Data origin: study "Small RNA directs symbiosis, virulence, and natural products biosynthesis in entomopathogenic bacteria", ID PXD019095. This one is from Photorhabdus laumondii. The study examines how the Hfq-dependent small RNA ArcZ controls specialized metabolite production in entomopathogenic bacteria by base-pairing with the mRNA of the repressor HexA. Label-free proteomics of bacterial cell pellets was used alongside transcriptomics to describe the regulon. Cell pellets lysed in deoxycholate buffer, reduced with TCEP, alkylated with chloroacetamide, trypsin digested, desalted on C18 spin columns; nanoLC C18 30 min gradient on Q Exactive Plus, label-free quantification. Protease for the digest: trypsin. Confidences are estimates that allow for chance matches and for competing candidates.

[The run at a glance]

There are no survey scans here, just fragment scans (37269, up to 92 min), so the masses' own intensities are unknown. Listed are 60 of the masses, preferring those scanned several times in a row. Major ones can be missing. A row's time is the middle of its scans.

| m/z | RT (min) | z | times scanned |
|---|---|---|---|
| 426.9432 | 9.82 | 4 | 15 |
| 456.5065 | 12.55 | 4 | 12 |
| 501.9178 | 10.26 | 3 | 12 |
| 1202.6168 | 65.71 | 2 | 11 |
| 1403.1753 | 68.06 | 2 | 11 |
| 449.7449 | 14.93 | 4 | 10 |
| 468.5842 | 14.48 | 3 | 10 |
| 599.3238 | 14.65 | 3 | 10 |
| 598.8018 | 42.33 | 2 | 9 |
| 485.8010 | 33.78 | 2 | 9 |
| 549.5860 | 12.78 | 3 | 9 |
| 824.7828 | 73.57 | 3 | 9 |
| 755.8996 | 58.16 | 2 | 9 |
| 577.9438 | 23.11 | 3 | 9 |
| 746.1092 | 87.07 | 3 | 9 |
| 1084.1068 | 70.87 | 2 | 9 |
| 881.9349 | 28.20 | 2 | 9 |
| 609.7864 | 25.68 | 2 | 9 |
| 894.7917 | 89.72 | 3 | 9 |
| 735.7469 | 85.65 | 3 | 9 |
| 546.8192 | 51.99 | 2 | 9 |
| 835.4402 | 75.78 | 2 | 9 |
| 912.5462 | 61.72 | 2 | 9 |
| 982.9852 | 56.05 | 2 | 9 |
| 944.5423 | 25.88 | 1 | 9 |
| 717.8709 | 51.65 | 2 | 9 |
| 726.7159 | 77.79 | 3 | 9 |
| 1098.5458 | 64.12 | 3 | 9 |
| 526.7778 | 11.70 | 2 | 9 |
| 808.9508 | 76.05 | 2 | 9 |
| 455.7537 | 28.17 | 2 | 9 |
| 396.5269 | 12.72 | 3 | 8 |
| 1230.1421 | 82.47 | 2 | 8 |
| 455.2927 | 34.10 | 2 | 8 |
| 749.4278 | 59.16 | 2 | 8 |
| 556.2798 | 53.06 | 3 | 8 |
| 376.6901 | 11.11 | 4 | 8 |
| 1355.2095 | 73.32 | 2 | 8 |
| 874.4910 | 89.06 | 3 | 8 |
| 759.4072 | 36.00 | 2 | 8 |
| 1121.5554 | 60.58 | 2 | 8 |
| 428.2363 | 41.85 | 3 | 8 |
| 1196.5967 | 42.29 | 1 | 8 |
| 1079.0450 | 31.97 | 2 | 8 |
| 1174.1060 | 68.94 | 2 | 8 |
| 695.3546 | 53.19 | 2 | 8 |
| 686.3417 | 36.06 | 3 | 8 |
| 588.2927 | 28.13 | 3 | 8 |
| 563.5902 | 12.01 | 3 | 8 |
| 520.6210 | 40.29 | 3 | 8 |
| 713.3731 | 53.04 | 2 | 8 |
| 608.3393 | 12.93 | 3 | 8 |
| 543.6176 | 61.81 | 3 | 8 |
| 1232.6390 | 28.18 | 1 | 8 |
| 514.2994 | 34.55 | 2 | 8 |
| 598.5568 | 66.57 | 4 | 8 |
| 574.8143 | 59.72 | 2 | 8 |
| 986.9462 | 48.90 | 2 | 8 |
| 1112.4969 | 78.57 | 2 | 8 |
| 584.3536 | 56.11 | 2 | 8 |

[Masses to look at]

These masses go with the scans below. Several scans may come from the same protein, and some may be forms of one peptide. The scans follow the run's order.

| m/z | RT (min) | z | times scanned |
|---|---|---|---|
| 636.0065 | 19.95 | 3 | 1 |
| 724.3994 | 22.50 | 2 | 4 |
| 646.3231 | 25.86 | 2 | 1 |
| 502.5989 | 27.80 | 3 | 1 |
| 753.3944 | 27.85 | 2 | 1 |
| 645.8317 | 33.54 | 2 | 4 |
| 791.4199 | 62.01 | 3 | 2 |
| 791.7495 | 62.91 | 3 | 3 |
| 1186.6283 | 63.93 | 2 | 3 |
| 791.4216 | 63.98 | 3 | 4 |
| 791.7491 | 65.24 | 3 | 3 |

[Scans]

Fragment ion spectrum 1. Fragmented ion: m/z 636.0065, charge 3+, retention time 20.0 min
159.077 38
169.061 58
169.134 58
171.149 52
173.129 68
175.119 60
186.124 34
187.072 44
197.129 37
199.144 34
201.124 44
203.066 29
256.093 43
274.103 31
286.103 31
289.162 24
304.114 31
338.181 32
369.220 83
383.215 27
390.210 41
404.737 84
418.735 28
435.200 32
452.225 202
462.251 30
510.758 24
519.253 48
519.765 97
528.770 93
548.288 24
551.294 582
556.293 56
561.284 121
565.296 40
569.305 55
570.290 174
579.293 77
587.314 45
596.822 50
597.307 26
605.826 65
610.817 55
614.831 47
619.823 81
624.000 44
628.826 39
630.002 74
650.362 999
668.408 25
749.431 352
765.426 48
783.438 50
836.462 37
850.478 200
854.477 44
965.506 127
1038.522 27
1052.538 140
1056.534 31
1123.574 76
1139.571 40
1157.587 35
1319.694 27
Labelled peaks: y_1+ 175.119; y_2+ 338.181; y_3+ 452.225; y_4+ 551.294; y_5+ 650.362; y_6+ 749.431; y_7+ 850.478; y_8+ 965.506; y_9+ 1052.538; y_10+ 1123.574; y_12+ 1319.694; b_2+ 187.072; b_3+ 274.103; b_6+ 587.314; b_8+ 783.438; b_9+ 854.477; b_11+ 1056.534; b_11++ 528.770; b_12+ 1157.587; b_12++ 579.293; b_13++ 628.826; y_3-NH3+ 435.200; b_2-H2O+ 169.061; b_3-H2O+ 256.093; b_6-H2O+ 569.305; b_6-NH3+ 570.290; b_8-H2O+ 765.426; b_8-H2O++ 383.215; b_9-H2O+ 836.462; b_9-H2O++ 418.735; b_10-H2O++ 462.251; b_11-H2O+ 1038.522; b_11-H2O++ 519.765; b_12-H2O+ 1139.571; b_13-H2O++ 619.823; a_2+ 159.077; p-H2O+++ 630.002; int. PV-CO 169.134; int. VV-CO 171.149; int. TV-CO 173.129; int. GK 186.124; int. PV 197.129; int. VV 199.144; int. TV 201.124; int. SD 203.066; int. SDT-H2O 286.103; int. SDT 304.114
Candidate peptides: {"EGSGKKPVASDTVVVNYR": "99%"}
Source protein: Peptidyl-prolyl cis-trans isomerase (fkpA, A0A6L9JSC1)

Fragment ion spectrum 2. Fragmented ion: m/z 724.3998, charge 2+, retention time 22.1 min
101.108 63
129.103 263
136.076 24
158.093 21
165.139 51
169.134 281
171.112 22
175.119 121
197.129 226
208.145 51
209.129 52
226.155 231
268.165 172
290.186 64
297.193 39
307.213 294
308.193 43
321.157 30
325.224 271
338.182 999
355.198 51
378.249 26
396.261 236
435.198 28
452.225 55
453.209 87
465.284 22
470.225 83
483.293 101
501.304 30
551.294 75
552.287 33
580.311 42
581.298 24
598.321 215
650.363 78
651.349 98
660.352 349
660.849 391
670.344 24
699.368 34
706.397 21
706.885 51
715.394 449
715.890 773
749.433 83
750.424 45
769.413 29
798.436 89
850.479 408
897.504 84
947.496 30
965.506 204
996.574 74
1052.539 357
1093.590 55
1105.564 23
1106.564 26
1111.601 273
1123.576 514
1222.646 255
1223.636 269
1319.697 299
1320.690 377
Against scan 1, this peptide measures about 458.21 Da lighter. Shared peaks include scan 1's y_4+, y_5+, y_6+, y_7+, y_8+, y_9+, y_10+ and y_12+. Shifted by that mass: scan 1's b_8+ to 325.224 (b_3+ here), b_9+ to 396.261 (b_4+ here), b_11+ to 598.321 (b_6+ here), b_12+ to 699.368 (b_7+ here).
Labelled peaks: y_1+ 175.119; y_2+ 338.182; y_3+ 452.225; y_4+ 551.294; y_5+ 650.363; y_6+ 749.433; y_7+ 850.479; y_8+ 965.506; y_9+ 1052.539; y_10+ 1123.576; y_11+ 1222.646; y_12+ 1319.697; y_12++ 660.352; b_2+ 226.155; b_3+ 325.224; b_4+ 396.261; b_5+ 483.293; b_6+ 598.321; b_7+ 699.368; b_8+ 798.436; b_9+ 897.504; b_10+ 996.574; y_1-NH3+ 158.093; y_2-NH3+ 321.157; y_3-NH3+ 435.198; y_8-H2O+ 947.496; y_10-H2O+ 1105.564; y_12-H2O++ 651.349; b_2-H2O+ 208.145; b_2-NH3+ 209.129; b_3-H2O+ 307.213; b_3-NH3+ 308.193; b_4-H2O+ 378.249; b_5-H2O+ 465.284; b_6-H2O+ 580.311; b_6-NH3+ 581.298; b_11-NH3+ 1093.590; a_1+ 101.108; p-H2O++ 715.394; p-NH3++ 715.890; int. PV-CO 169.134; int. VA 171.112; int. PV 197.129; int. PVA 268.165; int. PVAS 355.198; int. PVASD 470.225; immonium Y 136.076; y_12++ iso1 660.849; y_6+ iso1 750.424; y_10-H2O+ iso1 1106.564; y_11+ iso1 1223.636; y_12+ iso1 1320.690
Candidate peptides: {"KPVASDTVVVNYR": "99%"}
Source protein: Peptidyl-prolyl cis-trans isomerase (fkpA, A0A6L9JSC1)

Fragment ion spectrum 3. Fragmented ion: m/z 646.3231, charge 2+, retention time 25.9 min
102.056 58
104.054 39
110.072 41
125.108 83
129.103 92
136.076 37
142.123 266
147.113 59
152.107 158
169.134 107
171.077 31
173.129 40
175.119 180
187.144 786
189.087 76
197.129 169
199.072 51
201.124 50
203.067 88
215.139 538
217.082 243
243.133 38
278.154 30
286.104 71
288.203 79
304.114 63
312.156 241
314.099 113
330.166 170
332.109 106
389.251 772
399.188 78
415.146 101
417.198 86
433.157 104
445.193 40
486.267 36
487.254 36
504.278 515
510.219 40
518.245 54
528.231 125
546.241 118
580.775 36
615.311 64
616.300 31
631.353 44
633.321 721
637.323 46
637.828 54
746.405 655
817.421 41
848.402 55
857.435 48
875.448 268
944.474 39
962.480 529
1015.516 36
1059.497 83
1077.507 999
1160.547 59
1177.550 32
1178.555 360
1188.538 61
Labelled peaks: y_1+ 175.119; y_2+ 288.203; y_3+ 389.251; y_4+ 504.278; y_5+ 633.321; y_6+ 746.405; y_7+ 875.448; y_8+ 962.480; y_9+ 1077.507; y_10+ 1178.555; b_2+ 215.139; b_3+ 330.166; b_4+ 417.198; b_5+ 546.241; y_4-H2O+ 486.267; y_4-NH3+ 487.254; y_5-H2O+ 615.311; y_5-NH3+ 616.300; y_7-H2O+ 857.435; y_8-H2O+ 944.474; y_9-H2O+ 1059.497; y_10-H2O+ 1160.547; y_10-H2O++ 580.775; b_2-H2O+ 197.129; b_3-H2O+ 312.156; b_4-H2O+ 399.188; b_5-H2O+ 528.231; a_2+ 187.144; a_5+ 518.245; p-H2O++ 637.323; int. TD-CO 189.087; int. TD-H2O 199.072; int. DS 203.067; int. TD 217.082; int. EI 243.133; int. TDS-H2O 286.104; int. TDS 304.114; int. DSE-H2O 314.099; int. DSE 332.109; int. TDSE 433.157; int. DSEI 445.193; immonium E 102.056; p-H2O++ iso1 637.828
Candidate peptides: {"LTDSEIEN[Deamidated]TLR": "99%"}
Source protein: Peptidyl-prolyl cis-trans isomerase (fkpA, A0A6L9JSC1)

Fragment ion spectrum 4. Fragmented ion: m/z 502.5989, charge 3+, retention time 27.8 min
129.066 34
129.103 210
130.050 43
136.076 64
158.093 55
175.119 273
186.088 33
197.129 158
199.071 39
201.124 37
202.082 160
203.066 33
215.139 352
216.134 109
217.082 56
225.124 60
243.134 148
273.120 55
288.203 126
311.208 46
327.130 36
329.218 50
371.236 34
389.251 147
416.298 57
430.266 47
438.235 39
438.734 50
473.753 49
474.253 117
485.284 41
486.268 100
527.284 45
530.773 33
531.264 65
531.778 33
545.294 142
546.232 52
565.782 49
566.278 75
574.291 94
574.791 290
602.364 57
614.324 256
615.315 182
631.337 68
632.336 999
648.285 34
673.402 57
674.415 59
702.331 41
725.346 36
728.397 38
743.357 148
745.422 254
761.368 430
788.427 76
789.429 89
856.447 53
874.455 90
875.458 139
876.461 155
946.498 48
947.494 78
Relative to scan 3, this peptide measures about 214.14 Da heavier. Shared peaks include that scan's y_1+, y_2+ and y_3+.
Labelled peaks: y_1+ 175.119; y_2+ 288.203; y_3+ 389.251; y_6+ 745.422; b_2+ 216.134; b_3+ 329.218; b_4+ 430.266; b_5+ 545.294; b_7+ 761.368; b_8+ 874.455; y_1-NH3+ 158.093; y_3-H2O+ 371.236; y_4-H2O+ 485.284; y_4-NH3+ 486.268; y_6-NH3+ 728.397; b_3-H2O+ 311.208; b_5-H2O+ 527.284; b_7-H2O+ 743.357; b_8-H2O+ 856.447; int. LT-H2O 197.129; int. TD-H2O 199.071; int. DS 203.066; int. LT 215.139; int. TD 217.082
Candidate peptides: {"SKLTDSEIENTLR": "99%"}
Source protein: Peptidyl-prolyl cis-trans isomerase (fkpA, A0A6L9JSC1)
Probable second peptide in the scan: ELISNASDAADKLR, 3+, precursor 501.60. Ions: b_2+ 243.134; y_3+ 416.298; y_5+ 602.364; y_6+ 673.402; y_7+ 788.427; y_8+ 875.458; y_9+ 946.498

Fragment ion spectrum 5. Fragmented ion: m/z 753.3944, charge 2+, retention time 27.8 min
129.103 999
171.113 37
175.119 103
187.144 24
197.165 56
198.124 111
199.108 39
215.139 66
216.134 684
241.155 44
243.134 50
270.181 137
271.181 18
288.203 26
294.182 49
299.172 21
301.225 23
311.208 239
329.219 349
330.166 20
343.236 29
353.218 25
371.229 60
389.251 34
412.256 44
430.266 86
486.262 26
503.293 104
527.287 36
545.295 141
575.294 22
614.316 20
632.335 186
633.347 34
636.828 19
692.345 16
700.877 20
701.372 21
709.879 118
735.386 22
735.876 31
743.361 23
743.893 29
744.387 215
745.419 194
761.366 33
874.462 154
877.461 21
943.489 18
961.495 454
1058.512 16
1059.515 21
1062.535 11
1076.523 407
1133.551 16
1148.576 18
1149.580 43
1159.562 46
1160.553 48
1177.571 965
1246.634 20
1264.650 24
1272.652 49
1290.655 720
The same neutral mass as scan 4, at another charge and at about the same time. Recurring here: that scan's b_3+, b_4+, b_5+, b_7+, y_1+, y_2+, y_3+ and y_6+.
Labelled peaks: y_1+ 175.119; y_2+ 288.203; y_3+ 389.251; y_4+ 503.293; y_6+ 745.419; y_8+ 961.495; y_9+ 1076.523; y_10+ 1177.571; y_11+ 1290.655; y_12++ 709.879; b_2+ 216.134; b_3+ 329.219; b_4+ 430.266; b_5+ 545.295; b_7+ 761.366; y_8-H2O+ 943.489; y_9-H2O+ 1058.512; y_10-H2O+ 1159.562; y_10-NH3+ 1160.553; y_11-H2O+ 1272.652; y_11-H2O++ 636.828; y_12-H2O++ 700.877; y_12-NH3++ 701.372; b_2-H2O+ 198.124; b_2-NH3+ 199.108; b_3-H2O+ 311.208; b_4-H2O+ 412.256; b_5-H2O+ 527.287; b_6-H2O+ 614.316; b_7-H2O+ 743.361; a_3+ 301.225; p-H2O++ 744.387; int. LT-CO 187.144; int. LT 215.139; int. EI 243.134; int. LTD 330.166; int. KLT 343.236; y_9-H2O+ iso1 1059.515
Candidate peptides: {"SKLTDSEIENTLR": "99%"}
Source protein: Peptidyl-prolyl cis-trans isomerase (fkpA, A0A6L9JSC1)

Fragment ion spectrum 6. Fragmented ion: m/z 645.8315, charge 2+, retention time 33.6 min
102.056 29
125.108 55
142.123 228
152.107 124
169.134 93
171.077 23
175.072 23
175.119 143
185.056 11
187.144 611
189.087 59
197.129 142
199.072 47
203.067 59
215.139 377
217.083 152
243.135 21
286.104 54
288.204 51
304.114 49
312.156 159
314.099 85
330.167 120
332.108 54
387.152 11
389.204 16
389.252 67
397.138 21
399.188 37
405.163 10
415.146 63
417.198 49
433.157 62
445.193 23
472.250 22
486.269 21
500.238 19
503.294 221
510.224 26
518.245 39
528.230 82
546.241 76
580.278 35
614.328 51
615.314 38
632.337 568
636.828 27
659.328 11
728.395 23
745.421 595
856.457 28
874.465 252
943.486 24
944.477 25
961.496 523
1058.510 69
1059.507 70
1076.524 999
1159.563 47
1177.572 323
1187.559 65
Against scan 3, this peptide measures about 0.98 Da lighter. The peaks in common include scan 3's b_2+, b_3+, b_4+, b_5+, y_1+, y_2+ and y_3+. Moved by the same mass: scan 3's y_4+ to 503.294, y_5+ to 632.337, y_6+ to 745.421, y_7+ to 874.465, y_8+ to 961.496.
Labelled peaks: y_1+ 175.119; y_2+ 288.204; y_3+ 389.252; y_4+ 503.294; y_5+ 632.337; y_6+ 745.421; y_7+ 874.465; y_8+ 961.496; y_9+ 1076.524; y_10+ 1177.572; b_2+ 215.139; b_3+ 330.167; b_4+ 417.198; b_5+ 546.241; b_6+ 659.328; y_4-NH3+ 486.269; y_5-H2O+ 614.328; y_5-NH3+ 615.314; y_6-NH3+ 728.395; y_7-H2O+ 856.457; y_8-H2O+ 943.486; y_8-NH3+ 944.477; y_8-H2O++ 472.250; y_9-H2O+ 1058.510; y_9-NH3+ 1059.507; y_10-H2O+ 1159.563; y_10-H2O++ 580.278; b_2-H2O+ 197.129; b_3-H2O+ 312.156; b_4-H2O+ 399.188; b_5-H2O+ 528.230; a_2+ 187.144; a_4+ 389.204; a_5+ 518.245; p-H2O++ 636.828; int. DS-CO 175.072; int. DS-H2O 185.056; int. TD-CO 189.087; int. TD-H2O 199.072; int. DS 203.067; int. TD 217.083; int. EI 243.135; int. TDS-H2O 286.104; int. TDS 304.114; int. DSE-H2O 314.099; int. DSE 332.108; int. TDSE 433.157; int. DSEI 445.193; immonium E 102.056
Candidate peptides: {"LTDSEIENTLR": "99%"}
Source protein: Peptidyl-prolyl cis-trans isomerase (fkpA, A0A6L9JSC1)

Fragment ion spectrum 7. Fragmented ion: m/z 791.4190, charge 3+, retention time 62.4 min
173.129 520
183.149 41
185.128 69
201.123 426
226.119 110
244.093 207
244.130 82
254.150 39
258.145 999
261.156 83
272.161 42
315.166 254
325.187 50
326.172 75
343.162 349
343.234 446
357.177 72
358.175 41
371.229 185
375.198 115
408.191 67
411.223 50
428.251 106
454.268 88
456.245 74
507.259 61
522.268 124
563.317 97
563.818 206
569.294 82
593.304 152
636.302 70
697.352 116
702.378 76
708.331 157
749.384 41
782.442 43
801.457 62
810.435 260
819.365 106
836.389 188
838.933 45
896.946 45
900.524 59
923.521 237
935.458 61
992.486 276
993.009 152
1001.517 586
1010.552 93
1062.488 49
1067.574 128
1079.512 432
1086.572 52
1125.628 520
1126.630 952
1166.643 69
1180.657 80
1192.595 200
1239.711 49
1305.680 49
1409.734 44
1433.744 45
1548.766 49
Labelled peaks: y_2+ 261.156; y_3+ 375.198; y_4+ 522.268; y_5+ 593.304; y_6+ 708.331; y_7+ 836.389; y_8+ 935.458; y_9+ 992.486; y_10+ 1079.512; y_11+ 1192.595; y_12+ 1305.680; y_13+ 1433.744; y_14+ 1548.766; y_15++ 838.933; y_18++ 1001.517; y_20++ 1086.572; b_2+ 201.123; b_3+ 258.145; b_4+ 371.229; b_10+ 1067.574; b_11+ 1180.657; y_2-NH3+ 244.130; y_3-NH3+ 358.175; y_7-NH3+ 819.365; y_10-NH3+ 1062.488; y_18-NH3++ 993.009; a_2+ 173.129; a_4+ 343.234; int. PLD 326.172; int. DQL 357.177; int. PLDK 454.268; int. PLDKD 569.294; int. PLDKDQ 697.352
Candidate peptides: {"SLGIPLDKDQLLSGVQDAFNNK": "99%"}
Source protein: Peptidyl-prolyl cis-trans isomerase (fkpA, A0A6L9JSC1)
Probable second peptide in the scan: AGDVIPQVVGVLEER, 2+, precursor 790.94. Ions: b_3+ 244.093; b_4+ 343.162; b_5+ 456.245; y_6+ 702.378; y_7+ 801.457; y_8+ 900.524; y_10+ 1125.628

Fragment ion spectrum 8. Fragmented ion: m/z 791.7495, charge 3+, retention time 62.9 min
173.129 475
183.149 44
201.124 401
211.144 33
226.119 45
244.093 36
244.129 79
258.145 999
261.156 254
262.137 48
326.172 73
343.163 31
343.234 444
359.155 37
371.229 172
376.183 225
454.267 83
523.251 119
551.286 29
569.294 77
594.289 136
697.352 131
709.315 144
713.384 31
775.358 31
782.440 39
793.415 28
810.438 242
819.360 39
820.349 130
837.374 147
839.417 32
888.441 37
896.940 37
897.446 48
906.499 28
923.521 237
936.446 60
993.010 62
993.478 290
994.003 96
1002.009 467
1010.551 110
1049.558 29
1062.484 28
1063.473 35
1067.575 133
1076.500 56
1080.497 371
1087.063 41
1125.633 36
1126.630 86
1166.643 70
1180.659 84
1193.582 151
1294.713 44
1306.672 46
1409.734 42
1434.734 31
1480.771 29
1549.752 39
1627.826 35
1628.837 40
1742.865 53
Against scan 7, this peptide measures about 0.99 Da heavier. The peaks in common include scan 7's b_2+, b_3+, b_4+, b_10+, b_11+ and y_2+. Moved by the same mass: scan 7's y_3+ to 376.183, y_4+ to 523.251, y_5+ to 594.289, y_6+ to 709.315, y_7+ to 837.374.
Labelled peaks: y_2+ 261.156; y_3+ 376.183; y_4+ 523.251; y_5+ 594.289; y_6+ 709.315; y_7+ 837.374; y_8+ 936.446; y_10+ 1080.497; y_11+ 1193.582; y_12+ 1306.672; y_13+ 1434.734; y_14+ 1549.752; y_16++ 896.940; y_18++ 1002.009; y_20++ 1087.063; b_2+ 201.124; b_3+ 258.145; b_4+ 371.229; b_10+ 1067.575; b_11+ 1180.659; y_2-NH3+ 244.129; y_3-NH3+ 359.155; y_7-H2O+ 819.360; y_7-NH3+ 820.349; y_10-H2O+ 1062.484; y_10-NH3+ 1063.473; y_18-H2O++ 993.010; b_10-H2O+ 1049.558; a_2+ 173.129; a_4+ 343.234; int. IP-CO 183.149; int. IP 211.144; int. DQ 244.093; int. PLD 326.172; int. VQD 343.163; int. PLDK 454.267; int. PLDKD 569.294; int. PLDKDQ 697.352; y_16++ iso1 897.446
Candidate peptides: {"SLGIPLDKDQLLSGVQDAFN[Deamidated]NK": "75%", "SLGIPLDKDQLLSGVQDAFNN[Deamidated]K": "20%"}
The doubt is over which residue is modified.
Source protein: Peptidyl-prolyl cis-trans isomerase (fkpA, A0A6L9JSC1)

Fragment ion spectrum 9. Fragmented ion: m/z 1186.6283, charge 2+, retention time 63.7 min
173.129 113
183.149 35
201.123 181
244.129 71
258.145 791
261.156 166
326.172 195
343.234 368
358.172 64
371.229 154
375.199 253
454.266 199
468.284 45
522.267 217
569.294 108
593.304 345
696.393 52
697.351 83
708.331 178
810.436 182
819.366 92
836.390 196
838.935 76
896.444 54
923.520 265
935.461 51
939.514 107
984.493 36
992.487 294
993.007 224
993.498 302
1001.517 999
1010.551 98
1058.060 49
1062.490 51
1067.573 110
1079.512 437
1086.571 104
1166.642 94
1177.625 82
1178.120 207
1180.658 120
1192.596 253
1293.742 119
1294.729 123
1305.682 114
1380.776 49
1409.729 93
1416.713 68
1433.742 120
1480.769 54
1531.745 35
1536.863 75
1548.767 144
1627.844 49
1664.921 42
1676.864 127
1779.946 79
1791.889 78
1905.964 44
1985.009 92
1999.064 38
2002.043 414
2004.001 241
Same neutral mass as scan 7, at another charge. Shared peaks include that scan's y_10+, y_11+, y_12+, y_13+, y_14+, y_15++, y_18++ and y_20++.
Labelled peaks: y_2+ 261.156; y_3+ 375.199; y_4+ 522.267; y_5+ 593.304; y_6+ 708.331; y_7+ 836.390; y_8+ 935.461; y_9+ 992.487; y_10+ 1079.512; y_11+ 1192.596; y_12+ 1305.682; y_13+ 1433.742; y_14+ 1548.767; y_15+ 1676.864; y_15++ 838.935; y_16+ 1791.889; y_16++ 896.444; y_18++ 1001.517; y_19++ 1058.060; y_20++ 1086.571; b_2+ 201.123; b_3+ 258.145; b_4+ 371.229; b_5+ 468.284; b_7+ 696.393; b_9+ 939.514; b_10+ 1067.573; b_11+ 1180.658; b_12+ 1293.742; b_13+ 1380.776; b_15+ 1536.863; b_16+ 1664.921; b_17+ 1779.946; y_2-NH3+ 244.129; y_3-NH3+ 358.172; y_7-NH3+ 819.366; y_10-NH3+ 1062.490; y_13-NH3+ 1416.713; y_14-NH3+ 1531.745; y_18-NH3+ 1985.009; y_18-NH3++ 993.007; a_2+ 173.129; a_4+ 343.234; p-H2O++ 1177.625; p-NH3++ 1178.120; int. PLD 326.172; int. PLDK 454.266; int. PLDKD 569.294; int. PLDKDQ 697.351; y_18-NH3++ iso1 993.498; b_12+ iso1 1294.729
Candidate peptides: {"SLGIPLDKDQLLSGVQDAFNNK": "99%"}
Source protein: Peptidyl-prolyl cis-trans isomerase (fkpA, A0A6L9JSC1)

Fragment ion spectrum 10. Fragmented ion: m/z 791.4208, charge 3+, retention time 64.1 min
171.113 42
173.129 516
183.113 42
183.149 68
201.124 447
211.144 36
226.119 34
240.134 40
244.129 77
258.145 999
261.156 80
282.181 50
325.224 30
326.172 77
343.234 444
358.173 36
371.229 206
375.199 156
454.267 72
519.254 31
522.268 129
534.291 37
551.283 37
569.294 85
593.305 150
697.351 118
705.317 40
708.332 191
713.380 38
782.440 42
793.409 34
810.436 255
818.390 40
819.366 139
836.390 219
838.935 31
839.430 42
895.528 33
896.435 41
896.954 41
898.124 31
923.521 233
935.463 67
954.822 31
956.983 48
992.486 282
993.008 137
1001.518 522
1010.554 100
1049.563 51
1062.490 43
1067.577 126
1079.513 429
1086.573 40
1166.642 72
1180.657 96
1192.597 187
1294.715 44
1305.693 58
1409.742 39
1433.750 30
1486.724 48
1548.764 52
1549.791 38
The same neutral mass as scan 9, at another charge and at about the same time. Recurring here: that scan's y_9+, y_10+, y_11+, y_13+, y_14+, y_15++, y_18++ and y_20++.
Labelled peaks: y_2+ 261.156; y_3+ 375.199; y_4+ 522.268; y_5+ 593.305; y_6+ 708.332; y_7+ 836.390; y_8+ 935.463; y_9+ 992.486; y_10+ 1079.513; y_11+ 1192.597; y_13+ 1433.750; y_14+ 1548.764; y_15++ 838.935; y_18++ 1001.518; y_20++ 1086.573; b_2+ 201.124; b_3+ 258.145; b_4+ 371.229; b_10+ 1067.577; b_10++ 534.291; b_11+ 1180.657; y_2-NH3+ 244.129; y_3-NH3+ 358.173; y_7-NH3+ 819.366; y_10-NH3+ 1062.490; y_18-NH3++ 993.008; b_2-H2O+ 183.113; b_3-H2O+ 240.134; b_10-H2O+ 1049.563; a_2+ 173.129; a_4+ 343.234; int. LG 171.113; int. IP-CO 183.149; int. IP 211.144; int. PLD 326.172; int. PLDK 454.267; int. PLDKD 569.294; int. PLDKDQ 697.351; y_15++ iso1 839.430; y_14+ iso1 1549.791
Candidate peptides: {"SLGIPLDKDQLLSGVQDAFNNK": "99%"}
Source protein: Peptidyl-prolyl cis-trans isomerase (fkpA, A0A6L9JSC1)

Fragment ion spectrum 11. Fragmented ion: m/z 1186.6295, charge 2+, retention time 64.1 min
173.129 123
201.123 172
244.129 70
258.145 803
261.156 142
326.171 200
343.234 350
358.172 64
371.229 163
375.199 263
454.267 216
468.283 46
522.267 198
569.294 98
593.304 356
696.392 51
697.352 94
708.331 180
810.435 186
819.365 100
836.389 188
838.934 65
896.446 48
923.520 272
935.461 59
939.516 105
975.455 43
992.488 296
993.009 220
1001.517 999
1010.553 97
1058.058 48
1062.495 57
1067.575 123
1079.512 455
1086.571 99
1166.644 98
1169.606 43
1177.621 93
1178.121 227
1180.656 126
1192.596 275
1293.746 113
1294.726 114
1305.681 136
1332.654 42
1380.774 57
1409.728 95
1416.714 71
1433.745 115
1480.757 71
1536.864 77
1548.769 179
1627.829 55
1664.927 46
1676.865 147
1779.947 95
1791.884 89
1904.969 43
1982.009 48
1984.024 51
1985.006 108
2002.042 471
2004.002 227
The same precursor as scan 9 and at about the same time. Shared peaks include that scan's y_14+, y_15+, y_15++, y_16+, y_16++, y_18++, y_19++ and y_20++.
Labelled peaks: y_2+ 261.156; y_3+ 375.199; y_4+ 522.267; y_5+ 593.304; y_6+ 708.331; y_7+ 836.389; y_8+ 935.461; y_9+ 992.488; y_10+ 1079.512; y_11+ 1192.596; y_12+ 1305.681; y_13+ 1433.745; y_14+ 1548.769; y_15+ 1676.865; y_15++ 838.934; y_16+ 1791.884; y_16++ 896.446; y_17+ 1904.969; y_18+ 2002.042; y_18++ 1001.517; y_19++ 1058.058; y_20++ 1086.571; b_2+ 201.123; b_3+ 258.145; b_4+ 371.229; b_5+ 468.283; b_7+ 696.392; b_9+ 939.516; b_10+ 1067.575; b_11+ 1180.656; b_12+ 1293.746; b_13+ 1380.774; b_15+ 1536.864; b_16+ 1664.927; b_17+ 1779.947; y_2-NH3+ 244.129; y_3-NH3+ 358.172; y_7-NH3+ 819.365; y_9-NH3+ 975.455; y_10-NH3+ 1062.495; y_13-NH3+ 1416.714; y_18-H2O+ 1984.024; y_18-NH3+ 1985.006; y_18-NH3++ 993.009; a_2+ 173.129; a_4+ 343.234; p-H2O++ 1177.621; p-NH3++ 1178.121; int. PLD 326.171; int. PLDK 454.267; int. PLDKD 569.294; int. PLDKDQ 697.352
Candidate peptides: {"SLGIPLDKDQLLSGVQDAFNNK": "99%"}
Source protein: Peptidyl-prolyl cis-trans isomerase (fkpA, A0A6L9JSC1)

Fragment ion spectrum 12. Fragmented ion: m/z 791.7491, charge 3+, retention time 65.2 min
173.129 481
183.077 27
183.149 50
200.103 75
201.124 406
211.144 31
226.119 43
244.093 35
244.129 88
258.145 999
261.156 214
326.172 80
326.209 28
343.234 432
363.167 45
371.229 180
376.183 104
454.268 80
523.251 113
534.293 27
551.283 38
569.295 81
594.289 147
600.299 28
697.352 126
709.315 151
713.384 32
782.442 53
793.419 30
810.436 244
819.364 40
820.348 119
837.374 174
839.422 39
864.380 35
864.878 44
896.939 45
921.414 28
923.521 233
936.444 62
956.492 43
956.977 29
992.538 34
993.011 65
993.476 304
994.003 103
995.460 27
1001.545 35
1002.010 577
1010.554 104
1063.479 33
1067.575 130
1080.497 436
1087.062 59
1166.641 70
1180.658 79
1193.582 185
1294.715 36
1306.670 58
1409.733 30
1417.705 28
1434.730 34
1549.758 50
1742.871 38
Compared with scan 11, the neutral mass is about 0.98 Da heavier. The peaks in common include scan 11's b_2+, b_3+, b_4+, b_10+, b_11+ and y_2+. Moved by the same mass: that scan's y_3+ to 376.183, y_4+ to 523.251, y_5+ to 594.289, y_6+ to 709.315, y_7+ to 837.374.
Labelled peaks: y_2+ 261.156; y_3+ 376.183; y_4+ 523.251; y_5+ 594.289; y_6+ 709.315; y_7+ 837.374; y_8+ 936.444; y_10+ 1080.497; y_11+ 1193.582; y_12+ 1306.670; y_13+ 1434.730; y_14+ 1549.758; y_15++ 839.422; y_16++ 896.939; y_18++ 1002.010; y_20++ 1087.062; b_2+ 201.124; b_3+ 258.145; b_4+ 371.229; b_10+ 1067.575; b_10++ 534.293; b_11+ 1180.658; y_2-NH3+ 244.129; y_7-H2O+ 819.364; y_7-NH3+ 820.348; y_10-NH3+ 1063.479; y_13-NH3+ 1417.705; y_18-H2O++ 993.011; a_2+ 173.129; a_4+ 343.234; int. IP-CO 183.149; int. IP 211.144; int. DQ 244.093; int. PLD 326.172; int. PLDK 454.268; int. PLDKD 569.295; int. PLDKDQ 697.352
Candidate peptides: {"SLGIPLDKDQLLSGVQDAFN[Deamidated]NK": "95%"}
Source protein: Peptidyl-prolyl cis-trans isomerase (fkpA, A0A6L9JSC1)

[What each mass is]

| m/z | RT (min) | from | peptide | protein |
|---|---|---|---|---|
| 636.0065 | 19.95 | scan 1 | EGSGKKPVASDTVVVNYR | fkpA |
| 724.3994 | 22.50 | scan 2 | KPVASDTVVVNYR | fkpA |
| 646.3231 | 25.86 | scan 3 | LTDSEIEN[Deamidated]TLR | fkpA |
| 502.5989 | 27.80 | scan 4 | SKLTDSEIENTLR | fkpA |
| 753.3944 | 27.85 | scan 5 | SKLTDSEIENTLR | fkpA |
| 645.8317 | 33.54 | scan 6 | LTDSEIENTLR | fkpA |
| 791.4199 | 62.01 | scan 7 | SLGIPLDKDQLLSGVQDAFNNK | fkpA |
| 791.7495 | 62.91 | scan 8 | SLGIPLDKDQLLSGVQDAFN[Deamidated]NK (site uncertain) | fkpA |
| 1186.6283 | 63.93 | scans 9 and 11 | SLGIPLDKDQLLSGVQDAFNNK | fkpA |
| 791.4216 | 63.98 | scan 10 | SLGIPLDKDQLLSGVQDAFNNK | fkpA |
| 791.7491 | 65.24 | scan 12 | SLGIPLDKDQLLSGVQDAFN[Deamidated]NK | fkpA |

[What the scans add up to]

- Scans 1, 2, 3, 4, 5, 6, 7, 8, 9, 10, 11 and 12: 5 peptides of Peptidyl-prolyl cis-trans isomerase (fkpA, A0A6L9JSC1). These scans cover residues 68-102 and 154-171 of its 254 residues.